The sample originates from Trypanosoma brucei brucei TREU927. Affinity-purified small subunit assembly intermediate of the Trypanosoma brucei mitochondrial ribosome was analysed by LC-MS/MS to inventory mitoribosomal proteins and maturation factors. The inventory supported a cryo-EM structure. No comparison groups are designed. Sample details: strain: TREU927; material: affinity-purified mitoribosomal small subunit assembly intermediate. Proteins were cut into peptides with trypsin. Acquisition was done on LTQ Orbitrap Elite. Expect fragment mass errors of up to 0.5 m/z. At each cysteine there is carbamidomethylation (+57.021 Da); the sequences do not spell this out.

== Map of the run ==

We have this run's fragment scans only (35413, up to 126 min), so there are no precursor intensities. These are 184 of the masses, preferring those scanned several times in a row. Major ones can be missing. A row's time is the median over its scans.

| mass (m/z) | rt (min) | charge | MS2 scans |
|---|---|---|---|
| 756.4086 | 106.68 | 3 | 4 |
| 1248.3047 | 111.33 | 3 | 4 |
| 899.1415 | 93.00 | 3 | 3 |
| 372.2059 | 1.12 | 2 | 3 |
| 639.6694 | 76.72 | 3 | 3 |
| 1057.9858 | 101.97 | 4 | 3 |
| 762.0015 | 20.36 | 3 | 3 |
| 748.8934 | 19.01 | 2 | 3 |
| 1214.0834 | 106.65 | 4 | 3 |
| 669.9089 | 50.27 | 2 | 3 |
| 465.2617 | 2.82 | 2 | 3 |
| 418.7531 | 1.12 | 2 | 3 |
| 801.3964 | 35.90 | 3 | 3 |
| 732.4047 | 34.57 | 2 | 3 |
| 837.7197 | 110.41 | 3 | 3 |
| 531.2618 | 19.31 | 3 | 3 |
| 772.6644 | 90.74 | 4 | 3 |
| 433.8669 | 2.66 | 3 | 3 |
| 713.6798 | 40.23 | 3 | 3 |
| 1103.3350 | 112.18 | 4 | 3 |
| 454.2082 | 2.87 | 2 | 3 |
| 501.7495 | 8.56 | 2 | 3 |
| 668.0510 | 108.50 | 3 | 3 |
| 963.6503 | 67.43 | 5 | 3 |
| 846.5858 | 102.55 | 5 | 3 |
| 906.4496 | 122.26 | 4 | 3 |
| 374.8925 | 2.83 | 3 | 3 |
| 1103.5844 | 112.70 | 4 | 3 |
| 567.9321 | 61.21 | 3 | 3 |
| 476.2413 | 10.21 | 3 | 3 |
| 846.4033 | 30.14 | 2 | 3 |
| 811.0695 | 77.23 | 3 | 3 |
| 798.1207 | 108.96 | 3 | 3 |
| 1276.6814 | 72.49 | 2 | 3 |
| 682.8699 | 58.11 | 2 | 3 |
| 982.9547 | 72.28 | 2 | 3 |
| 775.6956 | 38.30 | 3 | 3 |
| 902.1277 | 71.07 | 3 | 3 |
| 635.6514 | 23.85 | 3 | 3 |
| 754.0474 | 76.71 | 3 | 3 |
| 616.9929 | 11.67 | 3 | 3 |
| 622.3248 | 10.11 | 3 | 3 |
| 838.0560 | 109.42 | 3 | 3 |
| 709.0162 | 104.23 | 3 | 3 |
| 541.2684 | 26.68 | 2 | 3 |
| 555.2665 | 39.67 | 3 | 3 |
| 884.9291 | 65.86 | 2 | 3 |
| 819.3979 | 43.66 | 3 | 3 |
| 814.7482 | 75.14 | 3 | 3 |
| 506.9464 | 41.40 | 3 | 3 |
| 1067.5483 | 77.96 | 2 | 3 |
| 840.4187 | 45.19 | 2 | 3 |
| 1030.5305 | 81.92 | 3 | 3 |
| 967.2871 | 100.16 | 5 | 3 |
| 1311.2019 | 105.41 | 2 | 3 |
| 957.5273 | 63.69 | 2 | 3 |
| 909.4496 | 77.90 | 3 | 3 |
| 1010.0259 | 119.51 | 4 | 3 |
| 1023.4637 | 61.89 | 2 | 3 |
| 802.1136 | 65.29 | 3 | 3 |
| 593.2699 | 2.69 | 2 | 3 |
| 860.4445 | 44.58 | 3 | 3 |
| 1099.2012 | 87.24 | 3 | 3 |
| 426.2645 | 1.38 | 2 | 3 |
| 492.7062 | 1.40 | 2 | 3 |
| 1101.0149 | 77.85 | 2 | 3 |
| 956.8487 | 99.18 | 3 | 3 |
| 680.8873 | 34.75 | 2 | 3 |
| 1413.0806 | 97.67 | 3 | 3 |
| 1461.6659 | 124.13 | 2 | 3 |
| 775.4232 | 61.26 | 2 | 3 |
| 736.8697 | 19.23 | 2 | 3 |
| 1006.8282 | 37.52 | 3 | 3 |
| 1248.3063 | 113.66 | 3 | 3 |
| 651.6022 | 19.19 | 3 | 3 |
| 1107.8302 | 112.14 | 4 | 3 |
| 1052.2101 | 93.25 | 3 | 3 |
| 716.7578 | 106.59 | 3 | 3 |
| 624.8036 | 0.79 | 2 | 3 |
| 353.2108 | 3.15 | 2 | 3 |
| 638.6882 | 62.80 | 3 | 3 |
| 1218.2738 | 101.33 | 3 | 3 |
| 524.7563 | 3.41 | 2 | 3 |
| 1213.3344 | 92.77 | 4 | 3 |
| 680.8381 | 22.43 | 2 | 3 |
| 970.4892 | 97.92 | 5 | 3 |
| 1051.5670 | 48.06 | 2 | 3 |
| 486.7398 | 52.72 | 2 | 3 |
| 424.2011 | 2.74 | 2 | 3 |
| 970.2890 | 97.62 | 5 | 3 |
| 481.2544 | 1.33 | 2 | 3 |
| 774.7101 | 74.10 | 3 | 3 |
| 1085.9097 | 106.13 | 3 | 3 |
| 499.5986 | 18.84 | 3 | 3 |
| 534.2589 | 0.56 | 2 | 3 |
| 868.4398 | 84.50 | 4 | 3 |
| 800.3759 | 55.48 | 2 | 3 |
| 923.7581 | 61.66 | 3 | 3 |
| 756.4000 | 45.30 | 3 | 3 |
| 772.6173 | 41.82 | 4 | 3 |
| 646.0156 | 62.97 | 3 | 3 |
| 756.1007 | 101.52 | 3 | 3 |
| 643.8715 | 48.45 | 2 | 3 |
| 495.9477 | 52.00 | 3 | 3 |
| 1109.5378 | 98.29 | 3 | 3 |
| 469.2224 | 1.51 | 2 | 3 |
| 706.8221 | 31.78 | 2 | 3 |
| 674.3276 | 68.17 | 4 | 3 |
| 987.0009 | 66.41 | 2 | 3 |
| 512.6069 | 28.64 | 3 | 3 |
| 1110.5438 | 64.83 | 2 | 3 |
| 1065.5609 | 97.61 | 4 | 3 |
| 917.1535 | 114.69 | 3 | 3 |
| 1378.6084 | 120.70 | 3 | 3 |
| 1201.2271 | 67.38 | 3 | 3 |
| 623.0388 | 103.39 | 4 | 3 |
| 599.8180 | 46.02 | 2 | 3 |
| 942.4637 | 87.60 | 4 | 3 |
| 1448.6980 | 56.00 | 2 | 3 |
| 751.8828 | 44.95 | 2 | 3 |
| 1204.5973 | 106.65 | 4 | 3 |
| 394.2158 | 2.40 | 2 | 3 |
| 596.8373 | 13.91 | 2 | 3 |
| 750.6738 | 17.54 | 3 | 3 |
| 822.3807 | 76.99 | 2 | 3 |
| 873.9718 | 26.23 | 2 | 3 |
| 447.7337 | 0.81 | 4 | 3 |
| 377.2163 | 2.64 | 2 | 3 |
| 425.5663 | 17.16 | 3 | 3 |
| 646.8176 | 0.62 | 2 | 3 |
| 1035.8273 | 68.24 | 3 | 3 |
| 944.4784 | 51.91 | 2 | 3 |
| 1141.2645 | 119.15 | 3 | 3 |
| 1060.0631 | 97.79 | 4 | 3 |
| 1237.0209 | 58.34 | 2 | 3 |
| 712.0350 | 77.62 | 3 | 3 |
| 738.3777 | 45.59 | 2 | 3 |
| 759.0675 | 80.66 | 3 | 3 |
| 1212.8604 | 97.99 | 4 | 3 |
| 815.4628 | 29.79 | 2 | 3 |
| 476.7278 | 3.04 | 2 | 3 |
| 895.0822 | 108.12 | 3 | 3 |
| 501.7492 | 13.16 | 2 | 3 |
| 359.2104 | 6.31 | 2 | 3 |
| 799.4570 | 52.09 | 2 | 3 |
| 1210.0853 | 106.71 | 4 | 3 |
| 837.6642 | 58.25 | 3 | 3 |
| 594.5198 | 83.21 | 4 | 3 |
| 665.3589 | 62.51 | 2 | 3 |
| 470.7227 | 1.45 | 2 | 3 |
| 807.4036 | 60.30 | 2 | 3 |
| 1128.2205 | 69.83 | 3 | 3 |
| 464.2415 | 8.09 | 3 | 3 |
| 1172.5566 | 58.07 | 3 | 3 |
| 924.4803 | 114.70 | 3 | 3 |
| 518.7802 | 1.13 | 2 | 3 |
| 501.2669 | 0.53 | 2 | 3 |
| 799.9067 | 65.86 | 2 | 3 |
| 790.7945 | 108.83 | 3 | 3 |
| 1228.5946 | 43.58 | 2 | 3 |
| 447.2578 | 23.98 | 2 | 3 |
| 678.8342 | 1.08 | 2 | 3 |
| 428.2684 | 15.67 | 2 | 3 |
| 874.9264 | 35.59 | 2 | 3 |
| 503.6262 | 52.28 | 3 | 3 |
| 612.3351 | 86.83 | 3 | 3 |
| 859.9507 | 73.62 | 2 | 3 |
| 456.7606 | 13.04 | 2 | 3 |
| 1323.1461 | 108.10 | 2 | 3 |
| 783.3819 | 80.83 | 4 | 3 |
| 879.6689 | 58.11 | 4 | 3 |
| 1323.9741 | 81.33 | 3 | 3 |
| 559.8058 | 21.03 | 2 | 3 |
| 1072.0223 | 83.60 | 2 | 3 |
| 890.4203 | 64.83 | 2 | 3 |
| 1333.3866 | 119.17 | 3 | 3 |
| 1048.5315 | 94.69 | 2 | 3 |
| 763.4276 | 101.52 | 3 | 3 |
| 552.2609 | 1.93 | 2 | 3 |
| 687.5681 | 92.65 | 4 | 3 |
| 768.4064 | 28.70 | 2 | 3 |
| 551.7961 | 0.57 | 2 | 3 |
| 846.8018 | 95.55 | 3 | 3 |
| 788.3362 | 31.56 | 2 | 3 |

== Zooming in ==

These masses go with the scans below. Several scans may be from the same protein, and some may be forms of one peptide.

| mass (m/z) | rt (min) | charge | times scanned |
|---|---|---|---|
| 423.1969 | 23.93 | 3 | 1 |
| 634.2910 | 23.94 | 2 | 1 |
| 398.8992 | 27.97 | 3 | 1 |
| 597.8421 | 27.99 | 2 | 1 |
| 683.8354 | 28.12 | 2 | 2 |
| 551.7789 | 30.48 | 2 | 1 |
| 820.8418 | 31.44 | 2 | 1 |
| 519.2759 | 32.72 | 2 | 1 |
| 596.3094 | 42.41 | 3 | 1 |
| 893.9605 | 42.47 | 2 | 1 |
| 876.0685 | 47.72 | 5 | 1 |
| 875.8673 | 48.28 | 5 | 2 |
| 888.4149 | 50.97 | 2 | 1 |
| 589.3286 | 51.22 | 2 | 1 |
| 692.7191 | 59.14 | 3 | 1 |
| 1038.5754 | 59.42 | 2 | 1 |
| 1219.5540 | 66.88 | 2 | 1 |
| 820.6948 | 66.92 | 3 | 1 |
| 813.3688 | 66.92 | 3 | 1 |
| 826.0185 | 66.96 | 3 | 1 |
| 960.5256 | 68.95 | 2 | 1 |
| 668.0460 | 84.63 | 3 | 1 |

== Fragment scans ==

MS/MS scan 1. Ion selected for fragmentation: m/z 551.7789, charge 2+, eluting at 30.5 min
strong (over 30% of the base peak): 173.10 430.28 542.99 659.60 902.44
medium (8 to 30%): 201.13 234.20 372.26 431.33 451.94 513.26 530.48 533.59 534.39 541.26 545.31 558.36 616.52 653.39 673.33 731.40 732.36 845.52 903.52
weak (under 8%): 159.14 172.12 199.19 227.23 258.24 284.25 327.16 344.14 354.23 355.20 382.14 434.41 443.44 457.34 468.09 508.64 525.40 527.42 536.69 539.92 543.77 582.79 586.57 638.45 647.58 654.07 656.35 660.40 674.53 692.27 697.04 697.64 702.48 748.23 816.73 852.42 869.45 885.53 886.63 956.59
Best match: SLGNWDPVSK [confident, 99%]
Fragment matches: 234.20 = y2 +SK, 430.28 = y4 +PV, 545.31 = y5 +D, 731.40 = y6 +W, 845.52 = y7 +N, 902.44 = y8 +G, 451.94 = y8²⁺, 201.13 = b2 +SL, 258.24 = b3 +G, 372.26 = b4 +N, 558.36 = b5 +W, 673.33 = b6 +D, 869.45 = b8 +PV, 956.59 = b9 +S, 885.53 = y8-NH3, 354.23 = b4-H2O, 541.26 = b5-NH3, 656.35 = b6-NH3, 852.42 = b8-NH3, 173.10 = a2, 344.14 = a4, 542.99 = prec-H2O²⁺, 159.14 = imm. W, 431.33 = y4 13C, 732.36 = y6 13C, 903.52 = y8 13C

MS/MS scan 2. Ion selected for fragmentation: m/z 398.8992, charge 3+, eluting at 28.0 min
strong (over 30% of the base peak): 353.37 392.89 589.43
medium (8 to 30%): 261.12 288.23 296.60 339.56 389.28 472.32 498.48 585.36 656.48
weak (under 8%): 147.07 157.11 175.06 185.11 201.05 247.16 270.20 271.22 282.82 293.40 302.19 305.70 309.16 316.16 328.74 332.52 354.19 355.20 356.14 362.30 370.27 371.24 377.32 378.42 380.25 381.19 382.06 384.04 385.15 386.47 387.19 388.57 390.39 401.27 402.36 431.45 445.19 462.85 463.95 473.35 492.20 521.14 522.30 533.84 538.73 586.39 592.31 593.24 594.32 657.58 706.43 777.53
Best match: QAAMHALALLR [fairly confident, 90%]
Fragment matches: 175.06 = y1 +R, 288.23 = y2 +L, 401.27 = y3 +L, 472.32 = y4 +A, 585.36 = y5 +L, 293.40 = y5²⁺, 656.48 = y6 +A, 328.74 = y6²⁺, 462.85 = y8²⁺ +MH, 498.48 = y9²⁺ +A, 157.11 = y1-H2O, 261.12 = b5-H2O²⁺, 593.24 = b6-NH3, 296.60 = b6-H2O²⁺, 353.37 = b7-H2O²⁺, 392.89 = prec-H2O³⁺, 402.36 = y3 13C, 473.35 = y4 13C, 586.39 = y5 13C, 594.32 = b6-NH3 13C, 657.58 = y6 13C

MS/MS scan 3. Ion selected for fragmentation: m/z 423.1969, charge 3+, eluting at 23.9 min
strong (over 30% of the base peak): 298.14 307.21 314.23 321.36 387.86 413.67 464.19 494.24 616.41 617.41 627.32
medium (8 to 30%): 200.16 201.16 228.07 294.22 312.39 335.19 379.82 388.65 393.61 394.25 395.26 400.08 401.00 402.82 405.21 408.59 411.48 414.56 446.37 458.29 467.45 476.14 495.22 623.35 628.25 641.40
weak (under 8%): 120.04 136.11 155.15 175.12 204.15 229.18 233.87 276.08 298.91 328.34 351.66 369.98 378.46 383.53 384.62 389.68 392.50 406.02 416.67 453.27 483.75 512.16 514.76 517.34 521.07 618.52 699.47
Best match: EHNIFYEMGK [confident, 99%]
Fragment matches: 204.15 = y2 +GK, 335.19 = y3 +M, 464.19 = y4 +E, 627.32 = y5 +Y, 314.23 = y5²⁺, 387.86 = y6²⁺ +F, 494.24 = b4, 641.40 = b5 +F, 321.36 = b5²⁺, 402.82 = b6²⁺ +Y, 467.45 = b7²⁺ +E, 476.14 = b4-H2O, 312.39 = b5-H2O²⁺, 458.29 = b7-H2O²⁺, 120.04 = imm. F, 136.11 = imm. Y, 495.22 = b4 13C, 628.25 = y5 13C

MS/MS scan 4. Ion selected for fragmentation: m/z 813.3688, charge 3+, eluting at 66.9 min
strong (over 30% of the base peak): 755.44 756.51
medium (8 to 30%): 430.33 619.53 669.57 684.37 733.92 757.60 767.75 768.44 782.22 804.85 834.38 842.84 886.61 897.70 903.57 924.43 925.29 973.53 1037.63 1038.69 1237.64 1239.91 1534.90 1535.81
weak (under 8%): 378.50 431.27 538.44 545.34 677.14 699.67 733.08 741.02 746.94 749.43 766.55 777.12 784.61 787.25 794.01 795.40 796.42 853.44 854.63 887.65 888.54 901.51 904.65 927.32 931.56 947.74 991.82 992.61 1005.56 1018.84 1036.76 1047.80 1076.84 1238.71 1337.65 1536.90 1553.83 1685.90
Best match: TGDETYDAALAEVESMPIDPDAK [confident, 99%]
Fragment matches: 430.33 = y4, 545.34 = y5 +D, 755.44 = y7 +PI, 378.50 = y7²⁺, 973.53 = y9 +SM, 1018.84 = y19²⁺, 782.22 = b7, 853.44 = b8 +A, 924.43 = b9 +A, 1037.63 = b10 +L, 1237.64 = b12 +AE, 619.53 = b12²⁺, 777.12 = b15²⁺ +VES, 842.84 = b16²⁺ +M, 947.74 = b18²⁺ +PI, 784.61 = y15-H2O²⁺, 886.61 = y8 or y17²⁺, 431.27 = y4 13C, 756.51 = y7 13C, 1238.71 = b12 13C

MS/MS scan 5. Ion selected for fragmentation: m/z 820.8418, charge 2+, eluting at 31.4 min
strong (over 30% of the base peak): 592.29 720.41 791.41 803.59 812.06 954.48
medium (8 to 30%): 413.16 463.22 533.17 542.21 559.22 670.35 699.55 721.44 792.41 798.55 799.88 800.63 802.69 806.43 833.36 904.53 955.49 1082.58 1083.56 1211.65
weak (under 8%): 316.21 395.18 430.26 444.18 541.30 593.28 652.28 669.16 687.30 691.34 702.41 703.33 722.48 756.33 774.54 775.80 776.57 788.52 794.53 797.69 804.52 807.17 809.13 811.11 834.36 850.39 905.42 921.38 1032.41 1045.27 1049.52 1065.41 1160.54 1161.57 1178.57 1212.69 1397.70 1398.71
Best match: QDWEQYAQECQR [confident, 99%]
Fragment matches: 463.22 = y3 +CQR, 592.29 = y4 +E, 720.41 = y5 +Q, 791.41 = y6 +A, 954.48 = y7 +Y, 1082.58 = y8 +Q, 1211.65 = y9 +E, 1397.70 = y10 +W, 699.55 = y10²⁺, 430.26 = b3 +QDW, 559.22 = b4 +E, 687.30 = b5 +Q, 850.39 = b6 +Y, 921.38 = b7 +A, 1049.52 = b8 +Q, 1178.57 = b9 +E, 702.41 = y5-H2O, 1065.41 = y8-NH3, 413.16 = b3-NH3, 541.30 = b4-H2O, 542.21 = b4-NH3, 670.35 = b5-NH3, 833.36 = b6-NH3, 1032.41 = b8-NH3, 1160.54 = b9-H2O, 1161.57 = b9-NH3, 812.06 = prec-H2O²⁺, 593.28 = y4 13C, 721.44 = y5 13C, 792.41 = y6 13C, 834.36 = b6-NH3 13C, 955.49 = y7 13C, 1083.56 = y8 13C, 1212.69 = y9 13C, 1398.71 = y10 13C

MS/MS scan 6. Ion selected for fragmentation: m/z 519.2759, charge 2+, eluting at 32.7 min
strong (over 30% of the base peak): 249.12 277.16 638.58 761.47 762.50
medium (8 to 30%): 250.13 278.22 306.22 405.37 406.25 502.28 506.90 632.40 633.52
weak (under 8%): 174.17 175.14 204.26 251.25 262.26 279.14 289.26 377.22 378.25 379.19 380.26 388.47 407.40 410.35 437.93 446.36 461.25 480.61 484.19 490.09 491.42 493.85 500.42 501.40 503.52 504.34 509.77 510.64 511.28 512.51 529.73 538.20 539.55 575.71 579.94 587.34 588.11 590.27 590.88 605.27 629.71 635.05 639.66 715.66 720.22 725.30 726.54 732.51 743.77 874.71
Best match: YIEINVMR [confident, 99%]
Fragment matches: 175.14 = y1 +R, 306.22 = y2 +M, 405.37 = y3 +V, 632.40 = y5 +IN, 761.47 = y6 +E, 437.93 = y7²⁺ +I, 277.16 = b2 +YI, 406.25 = b3 +E, 732.51 = b6 +INV, 289.26 = y2-NH3, 502.28 = y4-NH3, 249.12 = a2, 407.40 = b3 13C, 633.52 = y5 13C, 762.50 = y6 13C

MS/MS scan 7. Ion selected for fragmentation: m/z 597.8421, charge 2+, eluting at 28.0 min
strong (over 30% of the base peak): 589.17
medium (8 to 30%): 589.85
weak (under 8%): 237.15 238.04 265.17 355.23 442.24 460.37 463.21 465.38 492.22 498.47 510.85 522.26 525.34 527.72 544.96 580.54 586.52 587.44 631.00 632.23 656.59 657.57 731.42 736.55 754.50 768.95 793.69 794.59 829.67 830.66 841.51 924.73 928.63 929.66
Best match: QAAMHALALLR [confident, 99%]
Fragment matches: 793.69 = y7, 510.85 = b10²⁺, 522.26 = b5-NH3, 589.17 = prec-H2O²⁺, 794.59 = y7 13C

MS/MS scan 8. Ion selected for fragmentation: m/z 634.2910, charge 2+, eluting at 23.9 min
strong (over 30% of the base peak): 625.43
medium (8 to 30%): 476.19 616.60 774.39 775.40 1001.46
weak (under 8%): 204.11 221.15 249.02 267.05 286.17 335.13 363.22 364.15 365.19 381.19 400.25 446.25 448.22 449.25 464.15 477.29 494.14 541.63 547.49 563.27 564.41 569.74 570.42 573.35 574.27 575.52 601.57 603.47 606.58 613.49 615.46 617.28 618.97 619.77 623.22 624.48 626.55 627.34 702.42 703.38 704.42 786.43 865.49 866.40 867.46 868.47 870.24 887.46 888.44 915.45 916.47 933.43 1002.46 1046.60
The same neutral mass as scan 3, in a different charge state and at about the same time. Recurring here: scan 3's b4, y3, y4 and y5.
Best match: EHNIFYEMGK [confident, 99%]
Fragment matches: 335.13 = y3 +MGK, 464.15 = y4 +E, 627.34 = y5 +Y, 774.39 = y6 +F, 887.46 = y7 +I, 1001.46 = y8 +N, 569.74 = y9²⁺ +H, 267.05 = b2 +EH, 381.19 = b3 +N, 494.14 = b4 +I, 933.43 = b7 +FYE, 249.02 = b2-H2O, 363.22 = b3-H2O, 476.19 = b4-H2O, 623.22 = b5-H2O, 786.43 = b6-H2O, 915.45 = b7-H2O, 625.43 = prec-H2O²⁺, 775.40 = y6 13C, 888.44 = y7 13C, 916.47 = b7-H2O 13C, 1002.46 = y8 13C

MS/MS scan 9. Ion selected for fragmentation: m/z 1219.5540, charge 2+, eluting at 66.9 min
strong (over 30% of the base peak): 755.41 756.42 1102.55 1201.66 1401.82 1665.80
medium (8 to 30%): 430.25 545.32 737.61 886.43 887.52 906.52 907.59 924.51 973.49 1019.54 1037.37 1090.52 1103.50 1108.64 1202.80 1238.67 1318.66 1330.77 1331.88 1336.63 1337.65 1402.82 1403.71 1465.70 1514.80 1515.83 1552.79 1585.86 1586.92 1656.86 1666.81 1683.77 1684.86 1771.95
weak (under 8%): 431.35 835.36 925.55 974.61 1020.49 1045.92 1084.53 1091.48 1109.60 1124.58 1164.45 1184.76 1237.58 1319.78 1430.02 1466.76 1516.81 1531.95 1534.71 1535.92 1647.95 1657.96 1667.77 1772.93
Same neutral mass as scan 4, at another charge and at about the same time. Recurring here: scan 4's b9, b10, b12, y4, y5, y7 and y9.
Best match: TGDETYDAALAEVESMPIDPDAK [confident, 99%]
Fragment matches: 430.25 = y4, 545.32 = y5 +D, 755.41 = y7 +PI, 886.43 = y8 +M, 973.49 = y9 +S, 1102.55 = y10 +E, 1201.66 = y11 +V, 1330.77 = y12 +E, 1401.82 = y13 +A, 1514.80 = y14 +L, 1585.86 = y15 +A, 1656.86 = y16 +A, 1771.95 = y17 +D, 924.51 = b9, 1037.37 = b10 +L, 1108.64 = b11 +A, 1237.58 = b12 +E, 1336.63 = b13 +V, 1465.70 = b14 +E, 1552.79 = b15 +S, 1683.77 = b16 +M, 1084.53 = y10-H2O, 835.36 = b8-H2O, 906.52 = b9-H2O, 1019.54 = b10-H2O, 1090.52 = b11-H2O, 1318.66 = b13-H2O, 1534.71 = b15-H2O, 1665.80 = b16-H2O, 431.35 = y4 13C, 756.42 = y7 13C, 887.52 = y8 13C, 925.55 = b9 13C, 974.61 = y9 13C, 1091.48 = b11-H2O 13C, 1103.50 = y10 13C, 1109.60 = b11 13C, 1202.80 = y11 13C, 1319.78 = b13-H2O 13C, 1331.88 = y12 13C, 1337.65 = b13 13C, 1402.82 = y13 13C, 1466.76 = b14 13C, 1515.83 = y14 13C, 1586.92 = y15 13C, 1657.96 = y16 13C, 1666.81 = b16-H2O 13C, 1684.86 = b16 13C, 1772.93 = y17 13C

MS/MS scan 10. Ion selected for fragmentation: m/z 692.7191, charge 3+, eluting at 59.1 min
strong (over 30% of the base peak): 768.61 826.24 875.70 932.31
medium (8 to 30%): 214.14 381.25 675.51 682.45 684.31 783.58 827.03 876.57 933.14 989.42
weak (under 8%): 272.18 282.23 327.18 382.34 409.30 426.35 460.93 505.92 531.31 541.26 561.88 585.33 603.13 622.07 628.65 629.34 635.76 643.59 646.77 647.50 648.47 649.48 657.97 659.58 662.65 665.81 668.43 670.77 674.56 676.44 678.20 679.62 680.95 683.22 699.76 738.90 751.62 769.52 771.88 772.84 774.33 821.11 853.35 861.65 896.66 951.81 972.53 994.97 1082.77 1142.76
Best match: VNLVDPAAVLDEEAPVLRR [confident, 99%]
Fragment matches: 684.31 = y12²⁺, 768.61 = y14²⁺ +PA, 826.24 = y15²⁺ +D, 875.70 = y16²⁺ +V, 932.31 = y17²⁺ +L, 989.42 = y18²⁺ +N, 214.14 = b2 +VN, 327.18 = b3 +L, 675.51 = y12-H2O²⁺, 409.30 = b4-NH3

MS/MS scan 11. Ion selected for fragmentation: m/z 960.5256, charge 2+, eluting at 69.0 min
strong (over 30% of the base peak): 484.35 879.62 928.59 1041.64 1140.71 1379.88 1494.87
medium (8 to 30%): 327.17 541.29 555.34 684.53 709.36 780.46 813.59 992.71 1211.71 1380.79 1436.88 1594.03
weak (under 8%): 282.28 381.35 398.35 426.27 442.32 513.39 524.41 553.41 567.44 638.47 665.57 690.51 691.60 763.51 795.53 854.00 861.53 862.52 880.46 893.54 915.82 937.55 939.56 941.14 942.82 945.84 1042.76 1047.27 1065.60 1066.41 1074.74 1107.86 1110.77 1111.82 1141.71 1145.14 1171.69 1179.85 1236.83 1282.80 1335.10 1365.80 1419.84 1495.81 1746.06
Relative to scan 10, this peptide measures about 156.10 Da lighter. The peaks in common include that scan's b3. Moved by the same mass, divided by the ion's charge: scan 10's y14²⁺ to 690.51 (y13²⁺ here), y17²⁺ to 854.00 (y16²⁺ here).
Best match: VNLVDPAAVLDEEAPVLR [confident, 99%]
Fragment matches: 484.35 = y4, 555.34 = y5 +A, 684.53 = y6 +E, 813.59 = y7 +E, 928.59 = y8 +D, 1041.64 = y9 +L, 1140.71 = y10 +V, 1211.71 = y11 +A, 1282.80 = y12 +A, 1379.88 = y13 +P, 690.51 = y13²⁺, 1494.87 = y14 +D, 1594.03 = y15 +V, 854.00 = y16²⁺ +L, 327.17 = b3 +VNL, 426.27 = b4 +V, 541.29 = b5 +D, 638.47 = b6 +P, 709.36 = b7 +A, 780.46 = b8 +A, 879.62 = b9 +V, 992.71 = b10 +L, 1236.83 = b12 +DE, 1365.80 = b13 +E, 1436.88 = b14 +A, 1746.06 = b17 +PVL, 795.53 = y7-H2O, 524.41 = b5-NH3, 763.51 = b8-NH3, 861.53 = b9-H2O, 862.52 = b9-NH3, 1419.84 = b14-NH3, 398.35 = a4, 513.39 = a5, 880.46 = b9 13C, 1042.76 = y9 13C, 1141.71 = y10 13C, 1380.79 = y13 13C, 1495.81 = y14 13C

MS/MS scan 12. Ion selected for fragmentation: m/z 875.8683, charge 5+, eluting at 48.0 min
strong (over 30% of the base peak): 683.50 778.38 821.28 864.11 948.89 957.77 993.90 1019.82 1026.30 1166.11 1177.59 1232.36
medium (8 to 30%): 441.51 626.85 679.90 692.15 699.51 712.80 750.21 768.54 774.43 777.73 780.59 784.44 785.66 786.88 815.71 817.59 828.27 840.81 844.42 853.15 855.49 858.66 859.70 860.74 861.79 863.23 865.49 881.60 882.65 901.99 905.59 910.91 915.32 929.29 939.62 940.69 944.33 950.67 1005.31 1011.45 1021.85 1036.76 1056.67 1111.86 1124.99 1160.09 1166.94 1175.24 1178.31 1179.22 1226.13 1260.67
Best match: WAPLVSENATKPPHTPTPLPLTLGTTQEKPQYPTPPTNVR [fairly confident, 90%]
Fragment matches: 683.50 = y6, 784.44 = y7 +T, 881.60 = y8 +P, 699.51 = y12²⁺, 957.77 = y17²⁺, 1226.13 = y22²⁺, 864.11 = b16²⁺, 1019.82 = b19²⁺ +TPL, 1124.99 = b21²⁺ +PL, 1175.24 = b22²⁺ +T, 993.90 = b28³⁺, 815.71 = b15²⁺ or b23-H2O³⁺, 1166.11 = b22-H2O²⁺ or b32³⁺

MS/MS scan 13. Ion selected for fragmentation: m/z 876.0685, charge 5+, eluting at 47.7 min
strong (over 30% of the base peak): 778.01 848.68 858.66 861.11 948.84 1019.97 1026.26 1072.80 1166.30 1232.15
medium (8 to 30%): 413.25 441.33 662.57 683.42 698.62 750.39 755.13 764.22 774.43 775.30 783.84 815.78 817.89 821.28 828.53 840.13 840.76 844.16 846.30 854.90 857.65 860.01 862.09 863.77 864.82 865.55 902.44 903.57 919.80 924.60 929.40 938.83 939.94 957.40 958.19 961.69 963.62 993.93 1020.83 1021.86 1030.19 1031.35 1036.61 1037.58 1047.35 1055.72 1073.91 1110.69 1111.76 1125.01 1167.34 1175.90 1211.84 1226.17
Best match: WAPLVSEN[Deamidated]ATKPPHTPTPLPLTLGTTQEKPQYPTPPTNVR [doubtful, 35%]; else WAPLVSENATKPPHTPTPLPLTLGTTQEKPQYPTPPTNVR picked at isotope +1 [doubtful, 20%]
Fragment matches (first sequence): 683.42 = y6, 1226.17 = y22²⁺, 963.62 = b18²⁺, 1019.97 = b19²⁺ +L, 1125.01 = b21²⁺ +PL, 1175.90 = b22²⁺ +T, 1166.30 = b32³⁺, 1232.15 = b23²⁺ or b34³⁺

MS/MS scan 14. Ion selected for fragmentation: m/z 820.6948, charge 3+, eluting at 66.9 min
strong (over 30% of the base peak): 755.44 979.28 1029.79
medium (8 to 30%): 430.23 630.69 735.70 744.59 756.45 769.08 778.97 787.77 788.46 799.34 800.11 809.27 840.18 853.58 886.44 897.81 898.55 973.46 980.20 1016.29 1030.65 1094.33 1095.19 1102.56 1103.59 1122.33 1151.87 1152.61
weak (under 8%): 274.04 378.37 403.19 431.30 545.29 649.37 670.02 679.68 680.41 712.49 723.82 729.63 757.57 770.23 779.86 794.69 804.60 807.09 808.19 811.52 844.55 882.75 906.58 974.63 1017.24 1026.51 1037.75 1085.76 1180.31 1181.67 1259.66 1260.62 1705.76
Relative to scan 9, this peptide measures about 21.97 Da heavier. The peaks in common include that scan's y4, y5, y7, y8, y9 and y10. Shifted by that mass: that scan's b12 to 1259.66, b16 to 1705.76.
Best match: TGDETYDAALAEVESMPIDPDAK with a sodium ion in place of a proton (+21.982 Da) (unlocalised) [fairly confident, 90%]
Fragment matches: 430.23 = y4, 545.29 = y5 +D, 755.44 = y7 +PI, 378.37 = y7²⁺, 886.44 = y8 +M, 973.46 = y9 +S, 1102.56 = y10 +E, 712.49 = y13²⁺ +AE[Cation:Na]V, 769.08 = y14²⁺ +L, 804.60 = y15²⁺ +A, 840.18 = y16²⁺ +A, 897.81 = y17²⁺ +D, 979.28 = y18²⁺ +Y, 1029.79 = y19²⁺ +T, 1094.33 = y20²⁺ +E, 1151.87 = y21²⁺ +D, 1180.31 = y22²⁺ +G, 274.04 = b3 +TGD, 403.19 = b4 +E, 1259.66 = b12, 630.69 = b12²⁺, 744.59 = b14²⁺ +VE, 787.77 = b15²⁺ +S, 1705.76 = b16 +M, 853.58 = b16²⁺, 1016.29 = b19²⁺ +PID, 1122.33 = b21²⁺ +PD, 649.37 = b6-H2O, 778.97 = b15-H2O²⁺, 844.55 = b16-H2O²⁺, 431.30 = y4 13C, 756.45 = y7 13C, 974.63 = y9 13C, 1103.59 = y10 13C

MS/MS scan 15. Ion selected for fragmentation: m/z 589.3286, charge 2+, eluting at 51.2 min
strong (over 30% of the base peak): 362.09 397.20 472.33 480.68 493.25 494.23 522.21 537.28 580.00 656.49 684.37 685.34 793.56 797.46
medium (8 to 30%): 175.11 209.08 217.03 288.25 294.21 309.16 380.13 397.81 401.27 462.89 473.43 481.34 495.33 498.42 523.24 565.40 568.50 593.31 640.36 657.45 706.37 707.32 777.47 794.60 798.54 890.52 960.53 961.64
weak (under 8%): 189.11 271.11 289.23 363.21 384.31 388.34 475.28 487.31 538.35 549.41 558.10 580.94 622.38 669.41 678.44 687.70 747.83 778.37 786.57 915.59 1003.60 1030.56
Compared with scan 2, the neutral mass is about 17.03 Da lighter. Recurring here: that scan's y1, y2, y3, y4, y6, y8²⁺ and y9²⁺.
Best match: [Gln->pyro-Glu]-QAAMHALALLR [confident, 99%]
Fragment matches: 175.11 = y1 +R, 288.25 = y2 +L, 401.27 = y3 +L, 472.33 = y4 +A, 656.49 = y6 +AL, 793.56 = y7 +H, 397.20 = y7²⁺, 462.89 = y8²⁺ +M, 498.42 = y9²⁺ +A, 522.21 = b5, 593.31 = b6 +A, 706.37 = b7 +L, 777.47 = b8 +A, 890.52 = b9 +L, 1003.60 = b10 +L, 271.11 = y2-NH3, 384.31 = y3-NH3, 568.50 = y5-NH3, 678.44 = a7, 580.00 = prec-H2O²⁺, 473.43 = y4 13C, 523.24 = b5 13C, 657.45 = y6 13C, 707.32 = b7 13C, 778.37 = b8 13C, 794.60 = y7 13C

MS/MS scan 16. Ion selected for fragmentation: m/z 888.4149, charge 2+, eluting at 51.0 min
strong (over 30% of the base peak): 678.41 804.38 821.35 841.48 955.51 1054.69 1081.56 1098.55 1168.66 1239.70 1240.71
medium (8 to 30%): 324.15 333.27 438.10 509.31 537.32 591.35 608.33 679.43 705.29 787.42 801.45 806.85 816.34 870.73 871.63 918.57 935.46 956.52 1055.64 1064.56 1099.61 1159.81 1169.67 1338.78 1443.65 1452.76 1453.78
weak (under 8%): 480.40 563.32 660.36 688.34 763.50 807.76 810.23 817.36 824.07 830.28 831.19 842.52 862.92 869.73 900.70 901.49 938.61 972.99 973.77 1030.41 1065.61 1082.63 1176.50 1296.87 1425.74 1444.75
Best match: YCNVANVNYPTFWK [confident, 99%]
Fragment matches: 333.27 = y2 +WK, 480.40 = y3 +F, 678.41 = y5 +PT, 841.48 = y6 +Y, 955.51 = y7 +N, 1054.69 = y8 +V, 1168.66 = y9 +N, 1239.70 = y10 +A, 1338.78 = y11 +V, 1452.76 = y12 +N, 806.85 = y13²⁺ +C, 324.15 = b2 +YC, 438.10 = b3 +N, 537.32 = b4 +V, 608.33 = b5 +A, 821.35 = b7 +NV, 935.46 = b8 +N, 1098.55 = b9 +Y, 1443.65 = b12 +PTF, 563.32 = y4-H2O, 660.36 = y5-H2O, 938.61 = y7-NH3, 591.35 = b5-NH3, 705.29 = b6-NH3, 804.38 = b7-NH3, 1425.74 = b12-H2O, 509.31 = a4, 679.43 = y5 13C, 842.52 = y6 13C, 956.52 = y7 13C, 1055.64 = y8 13C, 1099.61 = b9 13C, 1169.67 = y9 13C, 1240.71 = y10 13C, 1444.75 = b12 13C, 1453.78 = y12 13C

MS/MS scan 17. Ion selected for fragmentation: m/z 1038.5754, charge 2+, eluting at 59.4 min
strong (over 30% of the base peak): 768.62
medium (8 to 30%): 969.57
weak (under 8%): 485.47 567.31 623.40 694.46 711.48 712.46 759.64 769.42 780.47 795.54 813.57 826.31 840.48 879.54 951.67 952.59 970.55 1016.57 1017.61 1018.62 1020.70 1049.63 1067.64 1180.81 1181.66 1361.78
Compared with scan 11, this peptide measures about 156.10 Da heavier. Shared peaks include that scan's b8 and b9. Shifted by that mass, divided by the ion's charge: scan 11's y5 to 711.48 (y6 here), y6 to 840.48 (y7 here), y7 to 969.57 (y8 here), y13²⁺ to 768.62 (y14²⁺ here).
Best match: VNLVDPAAVLDEEAPVLRR [fairly confident, 90%]
Fragment matches: 711.48 = y6, 840.48 = y7 +E, 969.57 = y8 +E, 768.62 = y14²⁺, 780.47 = b8, 879.54 = b9 +V, 759.64 = y14-H2O²⁺, 712.46 = y6 13C, 970.55 = y8 13C

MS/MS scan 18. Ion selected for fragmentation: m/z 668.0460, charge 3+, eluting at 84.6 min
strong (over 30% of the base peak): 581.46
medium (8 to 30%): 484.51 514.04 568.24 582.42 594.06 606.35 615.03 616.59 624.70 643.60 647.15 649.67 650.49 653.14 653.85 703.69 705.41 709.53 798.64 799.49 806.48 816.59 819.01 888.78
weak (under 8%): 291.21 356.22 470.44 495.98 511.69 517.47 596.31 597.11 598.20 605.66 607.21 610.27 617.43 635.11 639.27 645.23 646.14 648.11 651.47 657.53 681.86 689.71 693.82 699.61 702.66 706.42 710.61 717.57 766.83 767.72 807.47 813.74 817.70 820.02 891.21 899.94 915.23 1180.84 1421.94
Best match: IIELFTVCFGLQPPLVR [confident, 99%]
Fragment matches: 484.51 = y4, 581.46 = y5 +P, 709.53 = y6 +Q, 514.04 = y9²⁺ +FGL, 594.06 = y10²⁺ +C, 643.60 = y11²⁺ +V, 767.72 = y13²⁺ +FT, 888.78 = y15²⁺ +EL, 356.22 = b3 +IIE, 616.59 = b5 +LF, 717.57 = b6 +T, 816.59 = b7 +V, 1421.94 = b12, 798.64 = b7-H2O, 582.42 = y5 13C, 710.61 = y6 13C, 799.49 = b7-H2O 13C, 817.70 = b7 13C

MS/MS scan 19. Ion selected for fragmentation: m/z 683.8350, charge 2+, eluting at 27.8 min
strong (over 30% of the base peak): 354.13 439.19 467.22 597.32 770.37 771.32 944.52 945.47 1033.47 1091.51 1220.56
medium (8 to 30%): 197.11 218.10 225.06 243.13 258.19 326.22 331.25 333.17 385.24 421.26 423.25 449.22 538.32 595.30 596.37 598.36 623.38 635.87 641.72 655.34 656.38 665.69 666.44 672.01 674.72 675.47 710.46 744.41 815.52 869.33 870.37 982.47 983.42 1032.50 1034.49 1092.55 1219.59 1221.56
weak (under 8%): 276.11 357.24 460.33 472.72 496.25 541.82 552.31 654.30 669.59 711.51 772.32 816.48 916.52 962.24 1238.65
Best match: RVEPDFAEFEK [confident, 99%]
Fragment matches: 276.11 = y2 +EK, 423.25 = y3 +F, 552.31 = y4 +E, 623.38 = y5 +A, 770.37 = y6 +F, 982.47 = y8 +PD, 385.24 = b3 +RVE, 597.32 = b5 +PD, 744.41 = b6 +F, 815.52 = b7 +A, 944.52 = b8 +E, 472.72 = b8²⁺, 1091.51 = b9 +F, 1220.56 = b10 +E, 258.19 = y2-H2O, 357.24 = a3, 916.52 = a8, 674.72 = prec-H2O²⁺, 598.36 = b5 13C, 816.48 = b7 13C, 945.47 = b8 13C, 983.42 = y8 13C, 1092.55 = b9 13C, 1221.56 = b10 13C

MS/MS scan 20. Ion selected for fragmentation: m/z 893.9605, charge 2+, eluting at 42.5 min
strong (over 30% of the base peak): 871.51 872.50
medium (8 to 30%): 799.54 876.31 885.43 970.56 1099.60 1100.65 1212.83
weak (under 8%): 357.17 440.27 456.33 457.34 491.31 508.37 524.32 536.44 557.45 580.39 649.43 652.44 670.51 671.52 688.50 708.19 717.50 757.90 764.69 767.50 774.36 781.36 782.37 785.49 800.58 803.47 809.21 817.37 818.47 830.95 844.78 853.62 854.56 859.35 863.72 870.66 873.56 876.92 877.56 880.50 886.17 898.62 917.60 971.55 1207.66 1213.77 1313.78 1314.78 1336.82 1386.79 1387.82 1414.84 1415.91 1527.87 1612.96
Best match: VCLTTIEVPGHEYLR [confident, 99%]
Fragment matches: 580.39 = y4, 717.50 = y5 +H, 774.36 = y6 +G, 871.51 = y7 +P, 970.56 = y8 +V, 1099.60 = y9 +E, 1212.83 = y10 +I, 1313.78 = y11 +T, 1414.84 = y12 +T, 1527.87 = y13 +L, 764.69 = y13²⁺, 688.50 = b6, 817.37 = b7 +E, 1207.66 = b11, 1336.82 = b12 +E, 1612.96 = b14 +YL, 853.62 = y7-H2O, 854.56 = y7-NH3, 456.33 = b4-H2O, 557.45 = b5-H2O, 670.51 = b6-H2O, 799.54 = b7-H2O, 898.62 = b8-H2O, 671.52 = b6-H2O 13C, 800.58 = b7-H2O 13C, 872.50 = y7 13C, 971.55 = y8 13C, 1100.65 = y9 13C, 1213.77 = y10 13C, 1314.78 = y11 13C, 1415.91 = y12 13C

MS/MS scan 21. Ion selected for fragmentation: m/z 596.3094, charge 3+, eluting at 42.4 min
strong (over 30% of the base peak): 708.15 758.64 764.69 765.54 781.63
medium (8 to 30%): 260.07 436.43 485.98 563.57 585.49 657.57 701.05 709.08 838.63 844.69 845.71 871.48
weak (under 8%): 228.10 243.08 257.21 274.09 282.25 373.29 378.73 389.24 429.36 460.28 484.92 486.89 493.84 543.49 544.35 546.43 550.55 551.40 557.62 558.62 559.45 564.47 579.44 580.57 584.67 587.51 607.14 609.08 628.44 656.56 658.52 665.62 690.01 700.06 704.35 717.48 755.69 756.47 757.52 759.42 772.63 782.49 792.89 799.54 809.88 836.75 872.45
Same neutral mass as scan 20, at another charge and at about the same time. Recurring here: scan 20's y5, y7 and y13²⁺.
Best match: VCLTTIEVPGHEYLR [confident, 99%]
Fragment matches: 717.48 = y5, 871.48 = y7 +PG, 436.43 = y7²⁺, 485.98 = y8²⁺ +V, 657.57 = y11²⁺ +TIE, 708.15 = y12²⁺ +T, 764.69 = y13²⁺ +L, 844.69 = y14²⁺ +C, 563.57 = y14³⁺, 260.07 = b2 +VC, 373.29 = b3 +L, 872.45 = y7 13C

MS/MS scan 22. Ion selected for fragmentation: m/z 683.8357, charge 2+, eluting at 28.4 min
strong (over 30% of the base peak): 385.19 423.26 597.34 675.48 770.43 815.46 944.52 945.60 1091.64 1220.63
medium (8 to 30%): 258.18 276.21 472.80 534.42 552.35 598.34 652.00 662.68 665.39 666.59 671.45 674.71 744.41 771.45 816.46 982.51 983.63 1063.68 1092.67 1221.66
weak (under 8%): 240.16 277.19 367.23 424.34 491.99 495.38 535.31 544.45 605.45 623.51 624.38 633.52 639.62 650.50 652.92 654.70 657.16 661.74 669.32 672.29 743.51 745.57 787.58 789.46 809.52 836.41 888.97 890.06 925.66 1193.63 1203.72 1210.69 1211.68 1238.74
The same precursor as scan 19. Shared peaks include that scan's b8²⁺, b9, b10, y2, y3, y4, y6 and y8.
Best match: RVEPDFAEFEK [confident, 99%]
Fragment matches: 276.21 = y2 +EK, 423.26 = y3 +F, 552.35 = y4 +E, 770.43 = y6 +FA, 982.51 = y8 +PD, 491.99 = y8²⁺, 1210.69 = y10 +VE, 385.19 = b3 +RVE, 597.34 = b5 +PD, 744.41 = b6 +F, 815.46 = b7 +A, 944.52 = b8 +E, 472.80 = b8²⁺, 1091.64 = b9 +F, 1220.63 = b10 +E, 258.18 = y2-H2O, 605.45 = y5-H2O, 1193.63 = y10-NH3, 367.23 = b3-H2O, 1203.72 = b10-NH3, 674.71 = prec-H2O²⁺, 424.34 = y3 13C, 598.34 = b5 13C, 745.57 = b6 13C, 771.45 = y6 13C, 816.46 = b7 13C, 945.60 = b8 13C, 983.63 = y8 13C, 1092.67 = b9 13C, 1221.66 = b10 13C

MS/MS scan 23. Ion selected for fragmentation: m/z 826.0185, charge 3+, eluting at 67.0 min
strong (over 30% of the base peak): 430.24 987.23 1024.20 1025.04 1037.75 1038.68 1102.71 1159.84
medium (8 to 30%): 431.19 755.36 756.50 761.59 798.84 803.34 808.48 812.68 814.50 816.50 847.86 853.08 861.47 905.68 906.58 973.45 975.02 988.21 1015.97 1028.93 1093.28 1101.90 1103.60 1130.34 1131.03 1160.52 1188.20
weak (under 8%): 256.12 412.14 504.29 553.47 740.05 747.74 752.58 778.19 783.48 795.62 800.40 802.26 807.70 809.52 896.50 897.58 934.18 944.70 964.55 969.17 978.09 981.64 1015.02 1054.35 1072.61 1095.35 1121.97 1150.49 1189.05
Compared with scan 9, the neutral mass is about 37.94 Da heavier. The peaks in common include that scan's y4, y7, y9 and y10.
Best match: TGDETYDAALAEVESMPIDPDAK and a calcium ion in place of two protons (+37.947 Da), position not fixed by the fragments [fairly confident, 90%]
Fragment matches: 430.24 = y4, 755.36 = y7 +PID, 973.45 = y9 +SM, 1102.71 = y10 +E, 812.68 = y15²⁺, 847.86 = y16²⁺ +A, 905.68 = y17²⁺ +D, 987.23 = y18²⁺ +Y, 1037.75 = y19²⁺ +T, 1101.90 = y20²⁺ +E, 1159.84 = y21²⁺ +D, 1188.20 = y22²⁺ +G, 504.29 = b5, 752.58 = b14²⁺, 861.47 = b16²⁺ +SM, 1024.20 = b19²⁺ +PID, 1072.61 = b20²⁺ +P, 1130.34 = b21²⁺ +D, 978.09 = y18-H2O²⁺, 1093.28 = y20-H2O²⁺, 256.12 = b3-H2O, 1015.02 = b19-H2O²⁺, 431.19 = y4 13C, 756.50 = y7 13C, 1103.60 = y10 13C

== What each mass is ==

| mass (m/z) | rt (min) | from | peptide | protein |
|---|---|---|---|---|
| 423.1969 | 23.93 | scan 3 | EHNIFYEMGK | REH2 |
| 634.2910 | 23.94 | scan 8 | EHNIFYEMGK | REH2 |
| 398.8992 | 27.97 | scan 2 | QAAMHALALLR | REH2 |
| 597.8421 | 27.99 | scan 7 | QAAMHALALLR | REH2 |
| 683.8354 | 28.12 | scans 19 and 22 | RVEPDFAEFEK | REH2 |
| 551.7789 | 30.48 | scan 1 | SLGNWDPVSK | REH2 |
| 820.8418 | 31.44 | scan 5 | QDWEQYAQECQR | REH2 |
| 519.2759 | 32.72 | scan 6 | YIEINVMR | REH2 |
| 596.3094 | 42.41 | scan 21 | VCLTTIEVPGHEYLR | REH2 |
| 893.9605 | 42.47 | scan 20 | VCLTTIEVPGHEYLR | REH2 |
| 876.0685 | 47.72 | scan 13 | WAPLVSEN[Deamidated]ATKPPHTPTPLPLTLGTTQEKPQYPTPPTNVR (only a guess) | REH2, if the peptide is right |
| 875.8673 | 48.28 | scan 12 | WAPLVSENATKPPHTPTPLPLTLGTTQEKPQYPTPPTNVR | REH2 |
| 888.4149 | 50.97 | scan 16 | YCNVANVNYPTFWK | REH2 |
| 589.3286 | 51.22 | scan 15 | [Gln->pyro-Glu]-QAAMHALALLR | REH2 |
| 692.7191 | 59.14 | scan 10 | VNLVDPAAVLDEEAPVLRR | REH2 |
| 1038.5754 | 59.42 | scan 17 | VNLVDPAAVLDEEAPVLRR | REH2 |
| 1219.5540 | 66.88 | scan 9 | TGDETYDAALAEVESMPIDPDAK | REH2 |
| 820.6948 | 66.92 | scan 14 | TGDETYDAALAEVESMPIDPDAK with a sodium ion in place of a proton (+21.982 Da) (unlocalised) | REH2 |
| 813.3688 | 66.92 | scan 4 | TGDETYDAALAEVESMPIDPDAK | REH2 |
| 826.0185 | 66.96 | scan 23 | TGDETYDAALAEVESMPIDPDAK with a calcium ion in place of two protons (+37.947 Da); the site is not settled | REH2 |
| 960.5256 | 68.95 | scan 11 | VNLVDPAAVLDEEAPVLR | REH2 |
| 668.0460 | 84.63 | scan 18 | IIELFTVCFGLQPPLVR | REH2 |

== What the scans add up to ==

- Scans 1, 2, 3, 4, 5, 6, 7, 8, 9, 10, 11, 12, 14, 15, 16, 17, 18, 19, 20, 21, 22 and 23: 13 peptides of RNA editing associated helicase 2 (REH2, Q581T1). These scans cover residues 931-1000, 1004-1026, 1032-1045, 1056-1070, 1084-1105, 1115-1133, 1141-1150 and 1160-1176 of its 2167 residues. Scan 13 may belong here too.